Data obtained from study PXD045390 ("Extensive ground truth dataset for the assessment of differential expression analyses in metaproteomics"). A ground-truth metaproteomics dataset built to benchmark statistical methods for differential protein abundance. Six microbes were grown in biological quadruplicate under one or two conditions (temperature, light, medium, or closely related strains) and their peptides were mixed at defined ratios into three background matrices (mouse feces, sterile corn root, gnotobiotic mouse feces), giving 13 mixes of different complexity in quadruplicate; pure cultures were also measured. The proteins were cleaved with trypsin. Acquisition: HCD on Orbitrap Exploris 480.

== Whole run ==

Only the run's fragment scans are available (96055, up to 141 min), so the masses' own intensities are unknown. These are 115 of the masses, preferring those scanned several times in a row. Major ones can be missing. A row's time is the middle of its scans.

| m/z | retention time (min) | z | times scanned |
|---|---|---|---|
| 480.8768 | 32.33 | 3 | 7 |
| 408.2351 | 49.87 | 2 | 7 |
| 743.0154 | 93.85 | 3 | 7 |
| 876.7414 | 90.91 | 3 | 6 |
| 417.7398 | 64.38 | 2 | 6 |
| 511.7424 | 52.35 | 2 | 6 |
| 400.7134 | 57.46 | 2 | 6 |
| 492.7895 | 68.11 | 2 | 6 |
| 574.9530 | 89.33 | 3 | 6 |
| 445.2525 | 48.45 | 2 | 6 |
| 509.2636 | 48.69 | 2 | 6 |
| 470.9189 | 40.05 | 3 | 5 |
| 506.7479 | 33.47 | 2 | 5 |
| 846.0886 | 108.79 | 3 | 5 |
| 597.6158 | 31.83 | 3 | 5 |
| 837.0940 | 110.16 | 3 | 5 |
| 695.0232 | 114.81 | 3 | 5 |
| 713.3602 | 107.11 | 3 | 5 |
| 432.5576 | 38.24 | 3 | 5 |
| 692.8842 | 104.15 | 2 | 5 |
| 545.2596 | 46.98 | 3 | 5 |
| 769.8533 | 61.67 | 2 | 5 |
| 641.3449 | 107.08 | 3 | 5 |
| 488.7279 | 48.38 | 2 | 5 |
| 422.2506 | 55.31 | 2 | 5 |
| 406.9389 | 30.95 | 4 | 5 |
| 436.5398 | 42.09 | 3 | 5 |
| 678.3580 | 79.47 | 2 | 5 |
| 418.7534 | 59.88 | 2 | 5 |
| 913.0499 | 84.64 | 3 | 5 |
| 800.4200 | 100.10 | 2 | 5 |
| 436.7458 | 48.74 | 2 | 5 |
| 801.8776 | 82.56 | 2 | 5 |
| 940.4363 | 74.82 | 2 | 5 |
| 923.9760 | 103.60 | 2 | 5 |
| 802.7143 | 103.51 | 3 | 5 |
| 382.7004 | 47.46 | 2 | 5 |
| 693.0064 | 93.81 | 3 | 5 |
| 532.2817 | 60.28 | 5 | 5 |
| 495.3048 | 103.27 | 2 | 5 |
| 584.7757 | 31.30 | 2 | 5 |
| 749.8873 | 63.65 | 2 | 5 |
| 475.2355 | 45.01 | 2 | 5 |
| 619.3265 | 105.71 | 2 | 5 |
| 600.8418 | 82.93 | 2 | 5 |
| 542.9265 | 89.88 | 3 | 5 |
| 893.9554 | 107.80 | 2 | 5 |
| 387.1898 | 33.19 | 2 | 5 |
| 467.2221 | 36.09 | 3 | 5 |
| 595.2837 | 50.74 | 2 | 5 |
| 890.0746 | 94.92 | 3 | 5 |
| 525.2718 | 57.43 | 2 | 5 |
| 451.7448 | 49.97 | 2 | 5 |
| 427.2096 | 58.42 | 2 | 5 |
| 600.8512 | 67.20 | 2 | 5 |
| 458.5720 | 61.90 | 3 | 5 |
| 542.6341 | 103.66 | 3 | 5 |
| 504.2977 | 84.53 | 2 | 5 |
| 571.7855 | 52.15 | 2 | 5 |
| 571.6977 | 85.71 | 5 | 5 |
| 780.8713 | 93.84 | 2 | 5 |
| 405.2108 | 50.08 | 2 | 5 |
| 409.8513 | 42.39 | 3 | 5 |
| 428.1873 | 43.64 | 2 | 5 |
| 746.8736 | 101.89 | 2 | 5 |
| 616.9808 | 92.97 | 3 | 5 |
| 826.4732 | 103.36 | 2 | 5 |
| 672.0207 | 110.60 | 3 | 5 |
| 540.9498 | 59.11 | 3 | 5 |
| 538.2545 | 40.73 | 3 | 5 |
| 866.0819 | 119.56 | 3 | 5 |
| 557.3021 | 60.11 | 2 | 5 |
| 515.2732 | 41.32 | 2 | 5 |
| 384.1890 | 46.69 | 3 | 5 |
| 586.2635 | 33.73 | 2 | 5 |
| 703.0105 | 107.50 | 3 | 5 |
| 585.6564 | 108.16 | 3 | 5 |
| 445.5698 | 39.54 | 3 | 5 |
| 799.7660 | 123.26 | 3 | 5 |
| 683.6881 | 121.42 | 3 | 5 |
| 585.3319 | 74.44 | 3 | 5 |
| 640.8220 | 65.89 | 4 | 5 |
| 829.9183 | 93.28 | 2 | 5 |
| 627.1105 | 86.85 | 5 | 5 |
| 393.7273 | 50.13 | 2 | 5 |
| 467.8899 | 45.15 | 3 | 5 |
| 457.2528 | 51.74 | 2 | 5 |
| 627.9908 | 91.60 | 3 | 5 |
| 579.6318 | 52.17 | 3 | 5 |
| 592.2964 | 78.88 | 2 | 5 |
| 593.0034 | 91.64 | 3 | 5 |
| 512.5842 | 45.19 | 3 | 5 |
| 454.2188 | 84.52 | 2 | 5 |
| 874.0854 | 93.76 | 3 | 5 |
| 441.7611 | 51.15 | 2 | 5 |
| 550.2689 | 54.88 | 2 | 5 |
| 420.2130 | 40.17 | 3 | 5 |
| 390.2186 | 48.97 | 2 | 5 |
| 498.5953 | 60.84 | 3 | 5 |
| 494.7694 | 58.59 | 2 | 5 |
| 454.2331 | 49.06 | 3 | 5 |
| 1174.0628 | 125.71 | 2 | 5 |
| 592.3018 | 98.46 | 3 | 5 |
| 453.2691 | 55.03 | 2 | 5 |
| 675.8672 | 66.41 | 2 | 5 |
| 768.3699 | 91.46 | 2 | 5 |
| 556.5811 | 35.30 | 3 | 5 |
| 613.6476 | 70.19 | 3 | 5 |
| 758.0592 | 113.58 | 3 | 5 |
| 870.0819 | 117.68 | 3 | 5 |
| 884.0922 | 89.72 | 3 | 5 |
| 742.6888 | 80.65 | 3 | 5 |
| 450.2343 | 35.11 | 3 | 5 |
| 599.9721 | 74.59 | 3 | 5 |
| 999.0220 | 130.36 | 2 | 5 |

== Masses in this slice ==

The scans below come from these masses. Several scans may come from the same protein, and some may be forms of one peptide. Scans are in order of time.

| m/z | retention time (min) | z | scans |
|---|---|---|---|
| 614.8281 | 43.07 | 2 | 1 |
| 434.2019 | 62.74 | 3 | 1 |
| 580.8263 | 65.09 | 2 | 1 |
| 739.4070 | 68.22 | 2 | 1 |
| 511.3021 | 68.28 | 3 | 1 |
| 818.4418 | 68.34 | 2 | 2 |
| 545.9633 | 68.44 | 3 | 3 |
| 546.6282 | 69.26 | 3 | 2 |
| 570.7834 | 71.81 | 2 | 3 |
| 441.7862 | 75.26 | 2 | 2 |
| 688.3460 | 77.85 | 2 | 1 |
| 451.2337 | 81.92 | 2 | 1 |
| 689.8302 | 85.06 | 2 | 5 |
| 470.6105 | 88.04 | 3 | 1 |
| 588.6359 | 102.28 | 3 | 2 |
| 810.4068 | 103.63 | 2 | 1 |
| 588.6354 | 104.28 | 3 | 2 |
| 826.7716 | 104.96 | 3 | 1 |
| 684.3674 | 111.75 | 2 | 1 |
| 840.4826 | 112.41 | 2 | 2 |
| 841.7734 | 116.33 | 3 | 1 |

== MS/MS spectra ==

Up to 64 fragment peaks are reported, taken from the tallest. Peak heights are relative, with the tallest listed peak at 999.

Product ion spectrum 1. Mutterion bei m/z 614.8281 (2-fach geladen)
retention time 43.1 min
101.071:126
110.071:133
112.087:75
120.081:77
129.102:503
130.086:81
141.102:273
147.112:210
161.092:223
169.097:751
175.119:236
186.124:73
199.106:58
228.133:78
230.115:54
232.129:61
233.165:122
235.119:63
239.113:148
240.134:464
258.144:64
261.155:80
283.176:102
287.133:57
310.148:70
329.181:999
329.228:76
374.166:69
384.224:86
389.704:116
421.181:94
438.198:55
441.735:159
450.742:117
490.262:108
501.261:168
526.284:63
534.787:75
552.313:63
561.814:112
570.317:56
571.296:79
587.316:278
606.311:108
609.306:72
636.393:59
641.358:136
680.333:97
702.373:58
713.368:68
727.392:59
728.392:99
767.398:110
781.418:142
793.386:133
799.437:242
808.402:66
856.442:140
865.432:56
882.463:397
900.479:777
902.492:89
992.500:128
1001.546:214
Fragment ions:
* 161.092 = y2 +AA
* 232.129 = y3 +A
* 329.181 = y4 +P
* 501.261 = y6 +AT
* 199.106 = b2 +TP
* 384.224 = b3 +K[+57.0215]
* 570.317 = b5 +SV
* 641.358 = b6 +A
* 728.392 = b7 +S
* 799.437 = b8 +A
* 900.479 = b9 +T
* 450.742 = b9(2+)
* 534.787 = b11(2+) +PA
* 552.313 = b5-H2O
* 781.418 = b8-H2O
* 882.463 = b9-H2O
* 441.735 = b9-H2O(2+)
* 490.262 = b10-H2O(2+)
* 606.311 = prec-NH3(2+)
* 141.102 = internal PA-CO
* 169.097 = internal PA
* 230.115 = internal ASA
* 240.134 = internal PAA
* 258.144 = internal SVA
* 283.176 = internal PK[+57.0215]
Best candidate: TPK[+57.0215]SVASATPAAA
Assignment confidence: very likely, 90%

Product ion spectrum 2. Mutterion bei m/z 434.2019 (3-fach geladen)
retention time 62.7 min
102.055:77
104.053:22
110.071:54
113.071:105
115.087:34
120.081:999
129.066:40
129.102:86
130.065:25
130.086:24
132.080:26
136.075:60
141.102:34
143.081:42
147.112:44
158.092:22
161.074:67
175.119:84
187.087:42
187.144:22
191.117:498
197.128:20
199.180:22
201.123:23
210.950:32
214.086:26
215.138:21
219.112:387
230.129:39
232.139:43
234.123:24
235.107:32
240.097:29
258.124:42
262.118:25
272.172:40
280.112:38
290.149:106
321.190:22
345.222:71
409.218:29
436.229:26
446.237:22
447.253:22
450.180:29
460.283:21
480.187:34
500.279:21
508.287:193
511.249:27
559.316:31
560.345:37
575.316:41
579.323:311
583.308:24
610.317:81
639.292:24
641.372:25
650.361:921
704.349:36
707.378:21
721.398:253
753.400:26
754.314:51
Fragment ions:
* 175.119 = y1 +R
* 290.149 = y2 +D
* 158.092 = y1-NH3
* 272.172 = a2
* 110.071 = imm H
* 120.081 = imm F
Best candidate: LWSPDHFQDR
Assignment confidence: long shot, 30%
Probable co-eluting peptide: FAAAYLGR, charge 2, m/z 434.74; its peaks: b2 219.112, y2 232.139, y3 345.222, y4 508.287, y5 579.323, y6 650.361, y7 721.398

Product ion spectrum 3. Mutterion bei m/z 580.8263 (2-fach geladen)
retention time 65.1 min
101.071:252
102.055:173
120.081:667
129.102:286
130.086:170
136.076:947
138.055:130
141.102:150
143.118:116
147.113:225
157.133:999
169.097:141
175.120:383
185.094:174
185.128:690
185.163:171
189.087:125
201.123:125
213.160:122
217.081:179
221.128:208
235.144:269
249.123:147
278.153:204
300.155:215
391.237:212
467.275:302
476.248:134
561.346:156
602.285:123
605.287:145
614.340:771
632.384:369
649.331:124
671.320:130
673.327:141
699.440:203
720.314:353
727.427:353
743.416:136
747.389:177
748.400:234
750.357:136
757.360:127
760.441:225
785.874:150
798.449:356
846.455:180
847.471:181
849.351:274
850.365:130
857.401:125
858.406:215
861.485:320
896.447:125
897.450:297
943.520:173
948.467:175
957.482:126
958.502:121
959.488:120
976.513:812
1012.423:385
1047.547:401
Fragment ions:
* 147.113 = y1 +K
* 278.153 = y2 +M
* 391.237 = y3 +I
* 561.346 = y5 +AV
* 632.384 = y6 +A
* 760.441 = y7 +Q
* 861.485 = y8 +T
* 976.513 = y9 +D
* 1047.547 = y10 +A
* 185.128 = b2 +LA
* 300.155 = b3 +D
* 129.102 = y1-H2O
* 130.086 = y1-NH3
* 743.416 = y7-NH3
* 958.502 = y9-H2O
* 959.488 = y9-NH3
* 157.133 = a2
* 101.071 = imm Q
Best candidate: LADTQAAVIMK
Assignment confidence: very likely, 90%
Probable co-eluting peptide: RAPAAFIYEDEATER, charge 3, m/z 580.29; its peaks: y1 175.120, b5 467.275, y4 476.248, y5 605.287, b6 614.340, y6 720.314, b7 727.427, y8 1012.423

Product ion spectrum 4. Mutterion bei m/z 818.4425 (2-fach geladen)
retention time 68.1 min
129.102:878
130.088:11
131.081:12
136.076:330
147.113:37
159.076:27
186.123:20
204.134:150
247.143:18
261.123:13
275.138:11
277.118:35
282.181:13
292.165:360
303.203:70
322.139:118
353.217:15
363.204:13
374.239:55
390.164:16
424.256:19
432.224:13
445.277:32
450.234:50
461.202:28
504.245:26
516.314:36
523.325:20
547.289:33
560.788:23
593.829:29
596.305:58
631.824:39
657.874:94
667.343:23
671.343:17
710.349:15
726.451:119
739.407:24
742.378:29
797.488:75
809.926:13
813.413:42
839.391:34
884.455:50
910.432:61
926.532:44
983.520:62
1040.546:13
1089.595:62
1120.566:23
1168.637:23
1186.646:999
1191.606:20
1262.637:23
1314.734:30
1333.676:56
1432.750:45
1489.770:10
Fragment ions:
* 147.113 = y1 +K
* 204.134 = y2 +G
* 303.203 = y3 +V
* 374.239 = y4 +A
* 445.277 = y5 +A
* 516.314 = y6 +A
* 726.451 = y8 +PI
* 797.488 = y9 +A
* 926.532 = y10 +E
* 1089.595 = y11 +Y
* 1186.646 = y12 +P
* 593.829 = y12(2+)
* 1314.734 = y13 +K
* 657.874 = y13(2+)
* 739.407 = y14(2+) +Y
* 159.076 = b2 +SA
* 322.139 = b3 +Y
* 450.234 = b4 +K
* 547.289 = b5 +P
* 710.349 = b6 +Y
* 839.391 = b7 +E
* 910.432 = b8 +A
* 504.245 = b9(2+) +P
* 1120.566 = b10 +I
* 560.788 = b10(2+)
* 1191.606 = b11 +A
* 596.305 = b11(2+)
* 1262.637 = b12 +A
* 631.824 = b12(2+)
* 1333.676 = b13 +A
* 667.343 = b13(2+)
* 1432.750 = b14 +V
* 1489.770 = b15 +G
* 129.102 = y1-H2O
* 130.088 = y1-NH3
* 186.123 = y2-H2O
* 1168.637 = y12-H2O
* 432.224 = b4-H2O
* 131.081 = a2
* 809.926 = prec-NH3(2+)
* 261.123 = internal PY
* 282.181 = internal API
* 292.165 = internal YK
* 353.217 = internal APIA
* 363.204 = internal AYK
* 390.164 = internal PYE
* 424.256 = internal PIAAA
* 461.202 = internal PYEA
* 523.325 = internal PIAAAV
* 671.343 = internal PYEAPI
* 136.076 = imm Y
Best candidate: SAYKPYEAPIAAAVGK
Assignment confidence: near certain, 99%

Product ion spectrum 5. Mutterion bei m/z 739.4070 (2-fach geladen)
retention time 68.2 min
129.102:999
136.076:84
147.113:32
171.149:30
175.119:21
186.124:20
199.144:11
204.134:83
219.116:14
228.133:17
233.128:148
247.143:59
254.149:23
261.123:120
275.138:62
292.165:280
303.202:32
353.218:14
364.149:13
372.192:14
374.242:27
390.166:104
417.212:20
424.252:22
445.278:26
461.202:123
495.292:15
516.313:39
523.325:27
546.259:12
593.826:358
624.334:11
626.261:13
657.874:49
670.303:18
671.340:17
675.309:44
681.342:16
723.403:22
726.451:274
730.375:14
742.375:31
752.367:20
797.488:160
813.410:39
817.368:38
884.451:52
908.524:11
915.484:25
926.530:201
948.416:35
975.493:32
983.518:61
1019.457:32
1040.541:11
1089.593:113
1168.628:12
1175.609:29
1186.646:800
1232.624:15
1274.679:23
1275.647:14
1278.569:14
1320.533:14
Against scan 4, the neutral mass is about 158.07 Da lighter. The peaks in common include that scan's y6, y8, y9, y10, y11, y12, y12(2+) and y13(2+). Shifted by that mass: that scan's b4 to 292.165 (b2 here), b8 to 752.367 (b6 here), b13 to 1175.609 (b11 here), b14 to 1274.679 (b12 here).
Fragment ions:
* 147.113 = y1 +K
* 204.134 = y2 +G
* 303.202 = y3 +V
* 374.242 = y4 +A
* 445.278 = y5 +A
* 516.313 = y6 +A
* 726.451 = y8 +PI
* 797.488 = y9 +A
* 926.530 = y10 +E
* 1089.593 = y11 +Y
* 1186.646 = y12 +P
* 593.826 = y12(2+)
* 657.874 = y13(2+) +K
* 292.165 = b2 +YK
* 752.367 = b6
* 1175.609 = b11
* 1274.679 = b12 +V
* 129.102 = y1-H2O
* 186.124 = y2-H2O
* 908.524 = y10-H2O
* 1168.628 = y12-H2O
* 275.138 = b2-NH3
* 372.192 = b3-NH3
* 228.133 = internal AVG
* 233.128 = internal PY-CO
* 261.123 = internal PY
* 353.218 = internal APIA
* 364.149 = internal YEA
* 390.166 = internal PYE
* 424.252 = internal PIAAA
* 461.202 = internal PYEA
* 523.325 = internal PIAAAV
* 671.340 = internal PYEAPI
* 136.076 = imm Y
Best candidate: YKPYEAPIAAAVGK
Assignment confidence: near certain, 99%

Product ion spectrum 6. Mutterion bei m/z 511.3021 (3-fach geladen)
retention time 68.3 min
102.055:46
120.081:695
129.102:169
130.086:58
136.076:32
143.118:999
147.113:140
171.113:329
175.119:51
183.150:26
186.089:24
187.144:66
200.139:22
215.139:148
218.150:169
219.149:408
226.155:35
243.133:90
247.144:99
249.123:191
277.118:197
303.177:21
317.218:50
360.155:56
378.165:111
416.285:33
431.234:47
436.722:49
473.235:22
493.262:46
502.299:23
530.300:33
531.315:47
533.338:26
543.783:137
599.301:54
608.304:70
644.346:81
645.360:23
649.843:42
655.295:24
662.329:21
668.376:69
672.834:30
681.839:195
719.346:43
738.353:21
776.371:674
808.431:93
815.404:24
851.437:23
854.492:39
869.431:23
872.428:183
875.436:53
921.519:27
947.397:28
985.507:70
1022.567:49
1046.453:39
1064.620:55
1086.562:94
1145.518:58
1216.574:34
Fragment ions:
* 175.119 = y1 +R
* 303.177 = y3 +GA
* 431.234 = y4 +Q
* 530.300 = y5 +V
* 644.346 = y6 +N
* 1064.620 = y10
* 243.133 = b2 +LE
* 215.139 = a2
* 102.055 = imm E
Best candidate: LEPKPLPINVQGAR
Assignment confidence: very likely, 90%
Probable co-eluting peptide: AVFETLGM[+15.9949]HDVVAK, charge 3, m/z 511.60; its peaks: y1 147.113, b2 171.113, y2 218.150, y3 317.218, y4 416.285, y5 531.315, y6 668.376, y7 815.404, y8 872.428, y9 985.507, y10 1086.562

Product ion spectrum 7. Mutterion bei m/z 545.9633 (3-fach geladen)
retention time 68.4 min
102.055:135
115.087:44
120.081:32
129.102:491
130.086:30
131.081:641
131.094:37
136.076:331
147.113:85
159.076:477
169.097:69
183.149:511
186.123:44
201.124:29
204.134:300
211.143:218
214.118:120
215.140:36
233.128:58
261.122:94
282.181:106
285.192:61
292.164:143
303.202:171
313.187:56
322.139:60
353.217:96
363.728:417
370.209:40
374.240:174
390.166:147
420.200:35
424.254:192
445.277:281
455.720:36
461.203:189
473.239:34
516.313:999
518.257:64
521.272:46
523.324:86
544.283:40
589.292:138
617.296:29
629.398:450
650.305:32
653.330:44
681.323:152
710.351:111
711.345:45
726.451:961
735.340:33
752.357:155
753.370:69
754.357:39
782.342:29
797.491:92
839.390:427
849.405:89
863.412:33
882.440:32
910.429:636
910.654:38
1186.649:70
Same neutral mass as scan 4, at another charge and at about the same time. The peaks in common include that scan's y2, y3, y4, y5, y6, y8, y9 and y12.
Fragment ions:
* 147.113 = y1 +K
* 204.134 = y2 +G
* 303.202 = y3 +V
* 374.240 = y4 +A
* 445.277 = y5 +A
* 516.313 = y6 +A
* 629.398 = y7 +I
* 726.451 = y8 +P
* 363.728 = y8(2+)
* 797.491 = y9 +A
* 1186.649 = y12 +PYE
* 159.076 = b2 +SA
* 322.139 = b3 +Y
* 710.351 = b6 +KPY
* 839.390 = b7 +E
* 420.200 = b7(2+)
* 910.429 = b8 +A
* 455.720 = b8(2+)
* 129.102 = y1-H2O
* 130.086 = y1-NH3
* 186.123 = y2-H2O
* 285.192 = y3-H2O
* 131.081 = a2
* 882.440 = a8
* 169.097 = internal AP
* 183.149 = internal PI-CO
* 211.143 = internal PI
* 214.118 = internal AAA
* 233.128 = internal PY-CO
* 261.122 = internal PY
* 282.181 = internal API
* 292.164 = internal YK
* 313.187 = internal AAAV
* 353.217 = internal APIA
* 390.166 = internal PYE
* 424.254 = internal PIAAA
* 461.203 = internal PYEA
* 518.257 = internal KPYE
* 523.324 = internal PIAAAV
* 102.055 = imm E
* 136.076 = imm Y
Best candidate: SAYKPYEAPIAAAVGK
Assignment confidence: near certain, 99%

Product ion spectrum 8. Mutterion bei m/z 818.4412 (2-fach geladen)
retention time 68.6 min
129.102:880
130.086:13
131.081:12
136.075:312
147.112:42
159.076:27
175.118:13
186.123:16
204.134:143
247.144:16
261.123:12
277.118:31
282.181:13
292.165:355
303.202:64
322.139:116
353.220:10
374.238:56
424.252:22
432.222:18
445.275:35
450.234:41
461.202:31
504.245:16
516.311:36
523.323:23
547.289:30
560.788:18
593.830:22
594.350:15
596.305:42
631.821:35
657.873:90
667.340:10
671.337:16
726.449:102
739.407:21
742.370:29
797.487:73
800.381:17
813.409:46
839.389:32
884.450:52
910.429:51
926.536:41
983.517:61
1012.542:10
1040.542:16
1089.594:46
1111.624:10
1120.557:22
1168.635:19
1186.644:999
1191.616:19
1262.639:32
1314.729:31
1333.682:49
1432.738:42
Same neutral mass as scan 7, in a different charge state and at about the same time. The peaks in common include that scan's y2, y3, y4, y5, y6, y8, y9 and y12.
Fragment ions:
* 147.112 = y1 +K
* 204.134 = y2 +G
* 303.202 = y3 +V
* 374.238 = y4 +A
* 445.275 = y5 +A
* 516.311 = y6 +A
* 726.449 = y8 +PI
* 797.487 = y9 +A
* 926.536 = y10 +E
* 1089.594 = y11 +Y
* 1186.644 = y12 +P
* 593.830 = y12(2+)
* 1314.729 = y13 +K
* 657.873 = y13(2+)
* 739.407 = y14(2+) +Y
* 159.076 = b2 +SA
* 322.139 = b3 +Y
* 450.234 = b4 +K
* 547.289 = b5 +P
* 839.389 = b7 +YE
* 910.429 = b8 +A
* 504.245 = b9(2+) +P
* 1120.557 = b10 +I
* 560.788 = b10(2+)
* 1191.616 = b11 +A
* 596.305 = b11(2+)
* 1262.639 = b12 +A
* 631.821 = b12(2+)
* 1333.682 = b13 +A
* 667.340 = b13(2+)
* 1432.738 = b14 +V
* 129.102 = y1-H2O
* 130.086 = y1-NH3
* 186.123 = y2-H2O
* 1168.635 = y12-H2O
* 432.222 = b4-H2O
* 131.081 = a2
* 261.123 = internal PY
* 282.181 = internal API
* 292.165 = internal YK
* 353.220 = internal APIA
* 424.252 = internal PIAAA
* 461.202 = internal PYEA
* 523.323 = internal PIAAAV
* 671.337 = internal PYEAPI
* 136.075 = imm Y
Best candidate: SAYKPYEAPIAAAVGK
Assignment confidence: near certain, 99%

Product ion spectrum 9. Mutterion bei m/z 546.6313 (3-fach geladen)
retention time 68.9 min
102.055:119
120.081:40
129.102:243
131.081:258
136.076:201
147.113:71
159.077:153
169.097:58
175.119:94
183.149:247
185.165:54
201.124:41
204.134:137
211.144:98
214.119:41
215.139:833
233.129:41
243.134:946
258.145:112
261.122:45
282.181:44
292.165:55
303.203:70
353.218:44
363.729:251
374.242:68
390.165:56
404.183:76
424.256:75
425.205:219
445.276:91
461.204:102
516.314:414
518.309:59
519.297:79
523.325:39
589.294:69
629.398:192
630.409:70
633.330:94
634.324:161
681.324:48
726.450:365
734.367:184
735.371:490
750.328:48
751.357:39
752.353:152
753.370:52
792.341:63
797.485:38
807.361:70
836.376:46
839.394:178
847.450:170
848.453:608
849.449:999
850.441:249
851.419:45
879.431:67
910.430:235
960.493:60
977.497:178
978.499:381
Fragment ions:
* 147.113 = y1 +K
* 204.134 = y2 +G
* 303.203 = y3 +V
* 374.242 = y4 +A
* 445.276 = y5 +A
* 516.314 = y6 +A
* 629.398 = y7 +I
* 726.450 = y8 +P
* 363.729 = y8(2+)
* 797.485 = y9 +A
* 159.077 = b2 +SA
* 839.394 = b7
* 910.430 = b8 +A
* 129.102 = y1-H2O
* 131.081 = a2
* 214.119 = internal AAA
* 282.181 = internal API
* 353.218 = internal APIA
* 390.165 = internal PYE
* 424.256 = internal PIAAA
* 461.204 = internal PYEA
* 523.325 = internal PIAAAV
* 102.055 = imm E
* 136.076 = imm Y
Best candidate: SAYKPYEAPIAAAVGK picked at isotope +2
Assignment confidence: near certain, 99%

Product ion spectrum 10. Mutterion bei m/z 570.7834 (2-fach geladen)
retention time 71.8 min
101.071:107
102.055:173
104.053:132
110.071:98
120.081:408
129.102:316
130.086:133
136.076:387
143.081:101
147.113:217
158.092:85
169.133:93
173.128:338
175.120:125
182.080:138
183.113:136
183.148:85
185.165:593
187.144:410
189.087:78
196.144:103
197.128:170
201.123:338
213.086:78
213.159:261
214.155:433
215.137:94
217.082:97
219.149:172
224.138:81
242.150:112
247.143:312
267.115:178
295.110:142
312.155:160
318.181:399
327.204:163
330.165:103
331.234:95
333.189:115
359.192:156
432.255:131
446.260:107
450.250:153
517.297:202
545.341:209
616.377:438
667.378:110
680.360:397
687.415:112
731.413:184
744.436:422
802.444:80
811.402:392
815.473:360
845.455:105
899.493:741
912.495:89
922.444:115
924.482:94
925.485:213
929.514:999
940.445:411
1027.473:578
Fragment ions:
* 147.113 = y1 +K
* 331.234 = y3 +LA
* 446.260 = y4 +D
* 517.297 = y5 +A
* 680.360 = y6 +Y
* 811.402 = y7 +M
* 940.445 = y8 +E
* 1027.473 = y9 +S
* 201.123 = b2 +LS
* 330.165 = b3 +E
* 129.102 = y1-H2O
* 130.086 = y1-NH3
* 183.113 = b2-H2O
* 312.155 = b3-H2O
* 173.128 = a2
* 102.055 = imm E
* 104.053 = imm M
* 136.076 = imm Y
Best candidate: LSEMYADLAK
Assignment confidence: near certain, 99%
Probable co-eluting peptide: VINAQALVTGR, charge 2, m/z 571.33; its peaks: y1 175.120, b2 213.159, b3 327.204, y3 333.189, y4 432.255, y5 545.341, y6 616.377, y7 744.436, y8 815.473, y9 929.514

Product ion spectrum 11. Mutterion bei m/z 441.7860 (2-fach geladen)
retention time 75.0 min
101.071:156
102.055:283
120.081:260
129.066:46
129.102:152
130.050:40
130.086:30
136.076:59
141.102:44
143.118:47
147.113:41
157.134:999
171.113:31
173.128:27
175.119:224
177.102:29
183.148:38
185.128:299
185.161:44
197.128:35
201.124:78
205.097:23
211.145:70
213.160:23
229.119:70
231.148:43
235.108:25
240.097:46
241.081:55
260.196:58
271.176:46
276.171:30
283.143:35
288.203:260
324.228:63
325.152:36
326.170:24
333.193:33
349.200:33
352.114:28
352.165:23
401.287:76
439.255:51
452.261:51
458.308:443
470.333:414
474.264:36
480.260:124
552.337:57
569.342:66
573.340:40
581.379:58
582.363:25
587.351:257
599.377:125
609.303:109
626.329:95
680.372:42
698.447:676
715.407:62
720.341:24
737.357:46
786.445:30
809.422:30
Fragment ions:
* 147.113 = y1 +K
* 260.196 = y2 +L
* 470.333 = y4 +PL
* 599.377 = y5 +E
* 698.447 = y6 +V
* 185.128 = b2 +AI
* 129.102 = y1-H2O
* 130.086 = y1-NH3
* 157.134 = a2
* 324.228 = internal PLL
* 326.170 = internal VEP
* 439.255 = internal IVEP
* 102.055 = imm E
Best candidate: AIVEPLLK
Assignment confidence: near certain, 99%
Probable co-eluting peptide: KFGFEQEGLLR, charge 3, m/z 441.91; its peaks: y1 175.119, b2 276.171, y2 288.203, b3 333.193, y3 401.287, y4 458.308, b4 480.260, y5 587.351, b5 609.303, y6 715.407, b6 737.357

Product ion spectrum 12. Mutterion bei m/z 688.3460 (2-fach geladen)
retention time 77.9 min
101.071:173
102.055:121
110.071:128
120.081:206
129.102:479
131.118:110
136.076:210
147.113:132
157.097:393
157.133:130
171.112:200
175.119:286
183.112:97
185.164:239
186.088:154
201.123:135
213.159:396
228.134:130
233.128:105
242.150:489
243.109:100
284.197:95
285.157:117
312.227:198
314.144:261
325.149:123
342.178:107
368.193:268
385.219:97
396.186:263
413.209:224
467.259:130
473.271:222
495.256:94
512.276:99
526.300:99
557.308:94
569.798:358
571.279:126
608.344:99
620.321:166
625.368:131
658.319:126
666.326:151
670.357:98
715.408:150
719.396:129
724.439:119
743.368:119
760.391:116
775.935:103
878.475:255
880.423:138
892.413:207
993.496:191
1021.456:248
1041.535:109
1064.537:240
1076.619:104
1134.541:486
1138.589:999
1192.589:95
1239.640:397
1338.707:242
Fragment ions:
* 175.119 = y1 +R
* 571.279 = y5
* 658.319 = y6 +S
* 892.413 = y8 +SF
* 1021.456 = y9 +E
* 1134.541 = y10 +I
* 242.150 = b2 +IQ
* 101.071 = imm Q
* 102.055 = imm E
* 120.081 = imm F
Best candidate: IQIESFSPSPDR
Assignment confidence: near certain, 99%
Probable co-eluting peptide: VGANAVLVVTPYYNKPTQK, charge 3, m/z 688.05; its peaks: y1 147.113, b2 157.097, b3 228.134, b4 342.178, y4 473.271, b7 625.368, y6 715.408, b8 724.439, y7 878.475, y8 1041.535, y9 1138.589, y10 1239.640, y11 1338.707

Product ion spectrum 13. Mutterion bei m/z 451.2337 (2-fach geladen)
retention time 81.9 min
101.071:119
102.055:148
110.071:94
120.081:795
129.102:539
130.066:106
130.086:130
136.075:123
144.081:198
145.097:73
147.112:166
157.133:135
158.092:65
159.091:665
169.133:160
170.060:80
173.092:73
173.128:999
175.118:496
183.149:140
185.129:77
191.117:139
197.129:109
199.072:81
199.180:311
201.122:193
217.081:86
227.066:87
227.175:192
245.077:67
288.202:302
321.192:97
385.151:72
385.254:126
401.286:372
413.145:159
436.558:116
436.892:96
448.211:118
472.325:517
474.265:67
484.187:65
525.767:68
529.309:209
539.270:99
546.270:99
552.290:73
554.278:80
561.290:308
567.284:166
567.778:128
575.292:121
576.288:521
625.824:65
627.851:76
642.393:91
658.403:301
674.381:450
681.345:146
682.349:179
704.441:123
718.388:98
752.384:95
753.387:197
Fragment ions: -
Best candidate: none found

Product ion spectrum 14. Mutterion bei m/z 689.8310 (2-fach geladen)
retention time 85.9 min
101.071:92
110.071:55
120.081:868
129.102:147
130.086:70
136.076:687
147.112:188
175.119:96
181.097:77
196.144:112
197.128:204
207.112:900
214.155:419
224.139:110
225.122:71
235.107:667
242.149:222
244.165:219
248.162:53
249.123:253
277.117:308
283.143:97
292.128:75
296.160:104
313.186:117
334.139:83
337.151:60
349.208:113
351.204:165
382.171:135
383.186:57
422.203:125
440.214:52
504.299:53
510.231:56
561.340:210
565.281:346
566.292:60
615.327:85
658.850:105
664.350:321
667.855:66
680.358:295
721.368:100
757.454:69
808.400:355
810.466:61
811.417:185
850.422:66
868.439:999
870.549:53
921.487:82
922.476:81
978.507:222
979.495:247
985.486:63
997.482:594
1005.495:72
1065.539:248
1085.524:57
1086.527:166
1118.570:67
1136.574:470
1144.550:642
Fragment ions:
* 147.112 = y1 +K
* 248.162 = y2 +T
* 349.208 = y3 +T
* 565.281 = y5 +SE
* 664.350 = y6 +V
* 811.417 = y7 +F
* 868.439 = y8 +G
* 997.482 = y9 +E
* 1144.550 = y10 +F
* 235.107 = b2 +AY
* 382.171 = b3 +F
* 129.102 = y1-H2O
* 130.086 = y1-NH3
* 850.422 = y8-H2O
* 207.112 = a2
* 249.123 = internal FE-CO
* 277.117 = internal FE
* 334.139 = internal FEG
* 120.081 = imm F
* 136.076 = imm Y
Best candidate: AYFEGFVSETTK
Assignment confidence: near certain, 99%
Probable co-eluting peptide: QLASGLSC[+57.0215]PIGFK, charge 2, m/z 689.36; its peaks: b2 242.149, b3 313.186, y3 351.204, y5 561.340, y6 721.368, y7 808.400, y8 921.487, y9 978.507, y10 1065.539, y11 1136.574

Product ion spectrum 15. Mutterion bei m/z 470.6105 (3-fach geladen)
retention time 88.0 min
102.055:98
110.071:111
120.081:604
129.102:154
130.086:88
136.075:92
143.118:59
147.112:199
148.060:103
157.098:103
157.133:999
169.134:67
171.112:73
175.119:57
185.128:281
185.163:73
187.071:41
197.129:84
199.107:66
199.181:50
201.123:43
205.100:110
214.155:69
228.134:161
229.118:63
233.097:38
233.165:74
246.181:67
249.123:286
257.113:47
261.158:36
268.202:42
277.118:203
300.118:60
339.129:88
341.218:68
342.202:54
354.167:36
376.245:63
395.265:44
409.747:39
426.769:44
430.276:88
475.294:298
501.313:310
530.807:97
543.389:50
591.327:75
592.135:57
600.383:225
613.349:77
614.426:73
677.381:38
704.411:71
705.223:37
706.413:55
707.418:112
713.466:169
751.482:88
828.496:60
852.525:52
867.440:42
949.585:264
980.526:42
Fragment ions:
* 147.112 = y1 +K
* 246.181 = y2 +V
* 543.389 = y5 +LAI
* 614.426 = y6 +A
* 751.482 = y7 +H
* 376.245 = y7(2+)
* 852.525 = y8 +T
* 426.769 = y8(2+)
* 949.585 = y9 +P
* 475.294 = y9(2+)
* 613.349 = y11(2+) +FE
* 185.128 = b2 +AL
* 867.440 = b8
* 980.526 = b9 +L
* 129.102 = y1-H2O
* 130.086 = y1-NH3
* 530.807 = y10-H2O(2+)
* 157.133 = a2
* 171.112 = internal PT-CO
* 199.107 = internal PT
* 233.165 = internal LF-CO
* 249.123 = internal FE-CO
* 261.158 = internal LF
* 277.118 = internal FE
* 591.327 = internal PTHALA
* 102.055 = imm E
* 110.071 = imm H
* 120.081 = imm F
Best candidate: ALFEPTHALAIVK
Assignment confidence: near certain, 99%

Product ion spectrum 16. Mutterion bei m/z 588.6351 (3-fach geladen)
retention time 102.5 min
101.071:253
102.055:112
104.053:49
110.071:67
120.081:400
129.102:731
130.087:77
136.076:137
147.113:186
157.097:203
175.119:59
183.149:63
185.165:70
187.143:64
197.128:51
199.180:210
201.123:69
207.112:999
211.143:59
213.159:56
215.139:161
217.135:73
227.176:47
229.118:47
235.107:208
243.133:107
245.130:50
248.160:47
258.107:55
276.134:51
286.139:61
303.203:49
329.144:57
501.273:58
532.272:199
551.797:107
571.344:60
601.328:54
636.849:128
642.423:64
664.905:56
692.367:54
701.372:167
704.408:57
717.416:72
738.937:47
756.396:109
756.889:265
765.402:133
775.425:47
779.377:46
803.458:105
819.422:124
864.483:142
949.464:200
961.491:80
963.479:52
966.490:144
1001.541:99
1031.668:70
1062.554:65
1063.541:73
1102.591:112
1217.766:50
Fragment ions:
* 147.113 = y1 +K
* 303.203 = y3 +GV
* 717.416 = y7
* 864.483 = y8 +F
* 1001.541 = y9 +H
* 501.273 = y9(2+)
* 1102.591 = y10 +T
* 551.797 = y10(2+)
* 601.328 = y11(2+) +V
* 636.849 = y12(2+) +A
* 701.372 = y13(2+) +E
* 765.402 = y14(2+) +Q
* 235.107 = b2 +SF
* 129.102 = y1-H2O
* 130.087 = y1-NH3
* 571.344 = y6-NH3
* 692.367 = y13-H2O(2+)
* 756.396 = y14-H2O(2+)
* 756.889 = y14-NH3(2+)
* 207.112 = a2
* 157.097 = internal GV
* 187.143 = internal TL-CO
* 197.128 = internal TL-H2O
* 201.123 = internal VT
* 215.139 = internal TL
* 258.107 = internal QE
* 276.134 = internal FQ
* 329.144 = internal QEA
* 101.071 = imm Q
* 102.055 = imm E
* 110.071 = imm H
* 120.081 = imm F
Best candidate: SFQEAVTHFETLAGVK
Assignment confidence: near certain, 99%

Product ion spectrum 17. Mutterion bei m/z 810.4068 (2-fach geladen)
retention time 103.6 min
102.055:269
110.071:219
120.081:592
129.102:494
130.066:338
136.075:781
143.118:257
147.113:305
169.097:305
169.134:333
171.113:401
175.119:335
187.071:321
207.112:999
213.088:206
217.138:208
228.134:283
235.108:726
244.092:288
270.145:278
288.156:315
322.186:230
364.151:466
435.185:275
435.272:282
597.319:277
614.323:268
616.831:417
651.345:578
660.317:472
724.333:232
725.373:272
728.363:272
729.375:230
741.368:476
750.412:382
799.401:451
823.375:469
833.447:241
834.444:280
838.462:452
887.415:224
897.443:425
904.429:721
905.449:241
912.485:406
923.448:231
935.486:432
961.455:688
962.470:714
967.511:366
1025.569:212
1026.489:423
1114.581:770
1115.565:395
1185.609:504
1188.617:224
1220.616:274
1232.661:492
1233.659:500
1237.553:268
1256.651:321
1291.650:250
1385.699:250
Fragment ions:
* 147.113 = y1 +K
* 597.319 = y5
* 725.373 = y6 +Q
* 838.462 = y7 +L
* 967.511 = y8 +E
* 1114.581 = y9 +F
* 1185.609 = y10 +A
* 1256.651 = y11 +A
* 1385.699 = y12 +E
* 235.108 = b2 +SF
* 364.151 = b3 +E
* 435.185 = b4 +A
* 129.102 = y1-H2O
* 207.112 = a2
* 102.055 = imm E
* 120.081 = imm F
* 136.075 = imm Y
Best candidate: SFEAAFELQTSYVK
Assignment confidence: very likely, 90%

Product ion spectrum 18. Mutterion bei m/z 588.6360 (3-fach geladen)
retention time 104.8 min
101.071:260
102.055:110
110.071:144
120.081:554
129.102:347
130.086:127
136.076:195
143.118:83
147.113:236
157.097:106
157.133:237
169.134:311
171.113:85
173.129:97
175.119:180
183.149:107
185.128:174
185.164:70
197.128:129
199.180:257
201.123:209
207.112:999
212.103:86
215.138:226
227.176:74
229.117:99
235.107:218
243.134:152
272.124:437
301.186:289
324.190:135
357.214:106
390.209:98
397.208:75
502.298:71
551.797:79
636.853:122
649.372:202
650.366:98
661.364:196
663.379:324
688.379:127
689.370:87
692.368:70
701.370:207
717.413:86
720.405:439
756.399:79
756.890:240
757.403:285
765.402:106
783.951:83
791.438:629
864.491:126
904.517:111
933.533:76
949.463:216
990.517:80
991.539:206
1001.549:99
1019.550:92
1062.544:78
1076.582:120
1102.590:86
The same precursor as scan 16, but 2 min later. The peaks in common include scan 16's y7, y8, y9, y10, y10(2+), y12(2+), y13(2+) and y14(2+).
Fragment ions:
* 147.113 = y1 +K
* 717.413 = y7
* 864.491 = y8 +F
* 1001.549 = y9 +H
* 1102.590 = y10 +T
* 551.797 = y10(2+)
* 636.853 = y12(2+) +AV
* 701.370 = y13(2+) +E
* 765.402 = y14(2+) +Q
* 235.107 = b2 +SF
* 129.102 = y1-H2O
* 130.086 = y1-NH3
* 357.214 = y4-NH3
* 692.368 = y13-H2O(2+)
* 756.399 = y14-H2O(2+)
* 756.890 = y14-NH3(2+)
* 207.112 = a2
* 101.071 = imm Q
* 102.055 = imm E
* 110.071 = imm H
* 120.081 = imm F
Best candidate: SFQEAVTHFETLAGVK
Assignment confidence: near certain, 99%
Probable co-eluting peptide: VGDLAAFDLVR, charge 2, m/z 588.32; its peaks: b2 157.097, y1 175.119, b3 272.124, y4 502.298, y6 720.405, y7 791.438, y9 1019.550

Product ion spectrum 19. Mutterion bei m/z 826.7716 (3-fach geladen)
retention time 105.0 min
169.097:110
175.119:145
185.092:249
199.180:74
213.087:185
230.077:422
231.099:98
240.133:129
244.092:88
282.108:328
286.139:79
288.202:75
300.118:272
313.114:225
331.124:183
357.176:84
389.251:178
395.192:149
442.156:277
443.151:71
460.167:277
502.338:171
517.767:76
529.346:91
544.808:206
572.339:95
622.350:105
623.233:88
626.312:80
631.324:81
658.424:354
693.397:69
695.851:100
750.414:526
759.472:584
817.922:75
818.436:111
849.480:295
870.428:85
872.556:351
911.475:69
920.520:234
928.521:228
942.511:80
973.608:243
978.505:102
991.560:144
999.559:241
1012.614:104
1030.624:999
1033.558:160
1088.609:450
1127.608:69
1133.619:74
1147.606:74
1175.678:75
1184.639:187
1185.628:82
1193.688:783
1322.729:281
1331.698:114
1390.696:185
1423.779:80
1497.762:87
Fragment ions: -
Best candidate: unknown
Some peaks fit a peptide that may have been co-isolated: NDTEYGTLTGVITLR, charge 2, m/z 826.93; its peaks: y1 175.119, b2 230.077, y2 288.202, b3 331.124, y3 389.251, b4 460.167, y4 502.338, b5 623.233, y6 658.424, y7 759.472, y8 872.556, y9 973.608, y10 1030.624, y11 1193.688, y12 1322.729, y13 1423.779

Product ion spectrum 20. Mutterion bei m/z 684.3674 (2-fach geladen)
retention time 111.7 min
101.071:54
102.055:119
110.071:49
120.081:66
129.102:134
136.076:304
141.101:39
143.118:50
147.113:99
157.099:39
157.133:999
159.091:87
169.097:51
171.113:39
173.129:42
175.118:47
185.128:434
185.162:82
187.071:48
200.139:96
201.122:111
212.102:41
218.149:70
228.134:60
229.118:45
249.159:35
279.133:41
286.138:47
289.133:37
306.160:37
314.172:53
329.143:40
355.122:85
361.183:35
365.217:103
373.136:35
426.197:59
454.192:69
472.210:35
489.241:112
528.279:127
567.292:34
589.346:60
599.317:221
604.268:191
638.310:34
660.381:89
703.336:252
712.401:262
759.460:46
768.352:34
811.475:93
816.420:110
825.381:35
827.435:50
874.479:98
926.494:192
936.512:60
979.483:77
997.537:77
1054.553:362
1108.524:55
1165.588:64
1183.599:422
Fragment ions:
* 147.113 = y1 +K
* 218.149 = y2 +A
* 365.217 = y3 +F
* 528.279 = y4 +Y
* 599.317 = y5 +A
* 712.401 = y6 +I
* 811.475 = y7 +V
* 926.494 = y8 +D
* 997.537 = y9 +A
* 1054.553 = y10 +G
* 1183.599 = y11 +E
* 185.128 = b2 +AI
* 314.172 = b3 +E
* 129.102 = y1-H2O
* 200.139 = y2-H2O
* 201.122 = y2-NH3
* 1165.588 = y11-H2O
* 638.310 = b7-H2O
* 157.133 = a2
* 187.071 = internal EG
* 286.138 = internal ADV
* 373.136 = internal EGAD
* 102.055 = imm E
* 120.081 = imm F
* 136.076 = imm Y
Best candidate: AIEGADVIAYFAK
Assignment confidence: near certain, 99%
Probable co-eluting peptide: DLNNNTIGVEYLVDQGER, charge 3, m/z 683.67; its peaks: y1 175.118, b2 229.118, y3 361.183, y4 489.241, y5 604.268, y6 703.336, y7 816.420, y8 979.483, y9 1108.524

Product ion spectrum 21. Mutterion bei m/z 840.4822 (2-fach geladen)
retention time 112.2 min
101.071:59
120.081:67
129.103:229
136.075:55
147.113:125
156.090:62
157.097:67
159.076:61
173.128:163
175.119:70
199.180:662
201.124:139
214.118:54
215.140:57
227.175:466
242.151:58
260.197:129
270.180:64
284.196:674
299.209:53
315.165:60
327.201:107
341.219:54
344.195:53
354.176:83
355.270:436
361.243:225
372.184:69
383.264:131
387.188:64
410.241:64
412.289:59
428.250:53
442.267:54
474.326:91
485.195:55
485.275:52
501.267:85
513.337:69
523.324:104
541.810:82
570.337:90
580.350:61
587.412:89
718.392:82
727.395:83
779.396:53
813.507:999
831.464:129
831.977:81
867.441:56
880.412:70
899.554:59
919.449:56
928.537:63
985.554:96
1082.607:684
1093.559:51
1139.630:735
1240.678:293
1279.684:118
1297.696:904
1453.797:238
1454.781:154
Fragment ions:
* 147.113 = y1 +K
* 260.197 = y2 +L
* 361.243 = y3 +T
* 474.326 = y4 +L
* 587.412 = y5 +L
* 813.507 = y7 +PE
* 928.537 = y8 +D
* 985.554 = y9 +G
* 1082.607 = y10 +P
* 541.810 = y10(2+)
* 1139.630 = y11 +G
* 1240.678 = y12 +T
* 1297.696 = y13 +G
* 1453.797 = y15 +GV
* 727.395 = y15(2+)
* 227.175 = b2 +LI
* 284.196 = b3 +G
* 383.264 = b4 +V
* 867.441 = b10
* 1093.559 = b12 +PE
* 129.103 = y1-H2O
* 1279.684 = y13-H2O
* 718.392 = y15-H2O(2+)
* 523.324 = b6-H2O
* 580.350 = b7-H2O
* 199.180 = a2
* 355.270 = a4
* 831.464 = prec-H2O(2+)
* 831.977 = prec-NH3(2+)
* 157.097 = internal GV
* 159.076 = internal GT
* 214.118 = internal GVG
* 215.140 = internal LT
* 270.180 = internal IGV
* 315.165 = internal GVGT
* 327.201 = internal IGVG
Best candidate: LIGVGTGPGDPELLTLK
Assignment confidence: likely, 65%
Close rivals: LIGVGTGPGDPELLTIK - long shot, 35%
The I/L forms fit the peaks equally well.

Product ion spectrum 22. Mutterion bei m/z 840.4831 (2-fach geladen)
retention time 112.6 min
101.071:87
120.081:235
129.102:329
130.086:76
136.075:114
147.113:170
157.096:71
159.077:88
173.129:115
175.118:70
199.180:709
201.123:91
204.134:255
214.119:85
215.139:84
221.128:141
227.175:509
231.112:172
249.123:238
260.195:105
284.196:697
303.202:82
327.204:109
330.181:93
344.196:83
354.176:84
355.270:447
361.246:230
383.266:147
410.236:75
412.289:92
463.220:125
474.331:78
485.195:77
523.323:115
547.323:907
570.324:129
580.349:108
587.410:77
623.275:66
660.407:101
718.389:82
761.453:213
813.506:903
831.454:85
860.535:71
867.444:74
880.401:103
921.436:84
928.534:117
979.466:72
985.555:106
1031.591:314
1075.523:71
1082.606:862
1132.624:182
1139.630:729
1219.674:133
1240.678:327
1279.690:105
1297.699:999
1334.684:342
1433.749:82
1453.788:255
Fragment ions:
* 147.113 = y1 +K
* 260.195 = y2 +L
* 361.246 = y3 +T
* 474.331 = y4 +L
* 587.410 = y5 +L
* 813.506 = y7 +PE
* 928.534 = y8 +D
* 985.555 = y9 +G
* 1082.606 = y10 +P
* 1139.630 = y11 +G
* 570.324 = y11(2+)
* 1240.678 = y12 +T
* 1297.699 = y13 +G
* 1453.788 = y15 +GV
* 227.175 = b2 +LI
* 284.196 = b3 +G
* 383.266 = b4 +V
* 867.444 = b10
* 129.102 = y1-H2O
* 130.086 = y1-NH3
* 1279.690 = y13-H2O
* 718.389 = y15-H2O(2+)
* 523.323 = b6-H2O
* 580.349 = b7-H2O
* 199.180 = a2
* 355.270 = a4
* 157.096 = internal GV
* 159.077 = internal GT
* 214.119 = internal GVG
* 215.139 = internal LT
* 327.204 = internal IGVG
Best candidate: LIGVGTGPGDPELLTLK
Assignment confidence: likely, 65%
Close rivals: LIGVGTGPGDPELLTIK - long shot, 35%
The I/L forms fit the peaks equally well.

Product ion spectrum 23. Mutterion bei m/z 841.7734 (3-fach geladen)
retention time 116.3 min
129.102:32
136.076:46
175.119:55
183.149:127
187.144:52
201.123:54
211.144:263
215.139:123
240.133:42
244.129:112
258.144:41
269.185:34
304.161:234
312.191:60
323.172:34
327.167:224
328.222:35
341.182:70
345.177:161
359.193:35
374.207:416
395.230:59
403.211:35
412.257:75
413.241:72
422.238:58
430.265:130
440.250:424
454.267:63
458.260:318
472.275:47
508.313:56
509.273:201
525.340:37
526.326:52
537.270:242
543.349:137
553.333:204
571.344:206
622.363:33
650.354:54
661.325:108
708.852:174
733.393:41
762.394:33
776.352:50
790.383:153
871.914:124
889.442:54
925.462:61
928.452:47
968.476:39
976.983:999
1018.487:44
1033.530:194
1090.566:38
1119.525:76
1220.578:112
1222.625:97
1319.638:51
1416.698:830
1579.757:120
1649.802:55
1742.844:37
Fragment ions:
* 175.119 = y1 +R
* 304.161 = y2 +E
* 661.325 = y5 +KND
* 776.352 = y6 +D
* 889.442 = y7 +I
* 1018.487 = y8 +E
* 1119.525 = y9 +T
* 1220.578 = y10 +T
* 1319.638 = y11 +V
* 1416.698 = y12 +P
* 708.852 = y12(2+)
* 1579.757 = y13 +Y
* 790.383 = y13(2+)
* 871.914 = y14(2+) +Y
* 928.452 = y15(2+) +L
* 976.983 = y16(2+) +P
* 1033.530 = y17(2+) +L
* 244.129 = b3 +SGV
* 345.177 = b4 +T
* 458.260 = b5 +L
* 571.344 = b6 +L
* 968.476 = y16-NH3(2+)
* 327.167 = b4-H2O
* 440.250 = b5-H2O
* 553.333 = b6-H2O
* 430.265 = a5
* 543.349 = a6
* 183.149 = internal LP-CO
* 187.144 = internal TL-CO
* 201.123 = internal VT
* 211.144 = internal LP
* 215.139 = internal TL
* 240.133 = internal GVT-H2O
* 258.144 = internal GVT
* 328.222 = internal TLL
* 374.207 = internal PLY
* 537.270 = internal PLYY
* 733.393 = internal PLYYPV
* 136.076 = imm Y
Best candidate: SGVTLLPLYYPVTTEIDKNDER
Assignment confidence: near certain, 99%

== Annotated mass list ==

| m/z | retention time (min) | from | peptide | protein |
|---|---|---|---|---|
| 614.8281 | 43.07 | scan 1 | TPK[+57.0215]SVASATPAAA | Phasin domain-containing protein (Q1MH64) |
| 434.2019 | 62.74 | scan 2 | LWSPDHFQDR (only a guess) | Pyridoxamine 5'-phosphate oxidase N-terminal domain-containing protein (Q1MK32), if the peptide is right |
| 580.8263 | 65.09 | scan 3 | LADTQAAVIMK | cobI |
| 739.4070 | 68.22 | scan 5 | YKPYEAPIAAAVGK | Phasin domain-containing protein (Q1MH64) |
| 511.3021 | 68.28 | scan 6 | LEPKPLPINVQGAR | Sensory/regulatory protein RpfC (Q1MD97) |
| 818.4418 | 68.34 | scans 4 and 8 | SAYKPYEAPIAAAVGK | Phasin domain-containing protein (Q1MH64) |
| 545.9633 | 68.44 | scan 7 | SAYKPYEAPIAAAVGK | Phasin domain-containing protein (Q1MH64) |
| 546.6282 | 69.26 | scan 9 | SAYKPYEAPIAAAVGK picked at isotope +2 | Phasin domain-containing protein (Q1MH64) |
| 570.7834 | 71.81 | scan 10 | LSEMYADLAK | Phasin domain-containing protein (Q1MH64) |
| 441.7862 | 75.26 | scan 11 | AIVEPLLK | cobI |
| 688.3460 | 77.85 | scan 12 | IQIESFSPSPDR | Sensory/regulatory protein RpfC (Q1MD97) |
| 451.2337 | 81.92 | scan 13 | unknown | - |
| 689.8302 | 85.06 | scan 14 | AYFEGFVSETTK | Phasin domain-containing protein (Q1MH64) |
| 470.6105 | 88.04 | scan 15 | ALFEPTHALAIVK | Pyridoxamine 5'-phosphate oxidase N-terminal domain-containing protein (Q1MK32) |
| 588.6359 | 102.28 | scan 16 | SFQEAVTHFETLAGVK | Phasin domain-containing protein (Q1MH64) |
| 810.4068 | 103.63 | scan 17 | SFEAAFELQTSYVK | Phasin domain-containing protein (Q1MH64) |
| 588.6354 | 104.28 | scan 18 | SFQEAVTHFETLAGVK | Phasin domain-containing protein (Q1MH64) |
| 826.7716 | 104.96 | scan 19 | unknown | - |
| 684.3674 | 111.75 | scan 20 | AIEGADVIAYFAK | cobI |
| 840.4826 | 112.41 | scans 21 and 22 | LIGVGTGPGDPELLTLK (I or L uncertain) | cobI |
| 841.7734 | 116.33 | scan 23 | SGVTLLPLYYPVTTEIDKNDER | cobI |

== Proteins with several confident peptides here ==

- Scans 1, 4, 5, 7, 8, 9, 10, 14, 16, 17 and 18: 7 peptides of Phasin domain-containing protein (RL2211, Q1MH64, Rhizobium johnstonii). These scans cover residues 79-159 of its 159 residues.
- Scans 3, 11, 20, 21, 22 and 23: 5 peptides of Precorrin-2 c(20)-methyltransferase (cobI, Q1M5A6, Rhizobium johnstonii). These scans cover residues 7-23, 27-39, 48-77 and 173-183 of its 243 residues.
- Scans 6 and 12: 2 peptides of Sensory/regulatory protein RpfC (RL3591, Q1MD97, Rhizobium johnstonii). These scans cover residues 95-106 and 816-829 of its 1118 residues.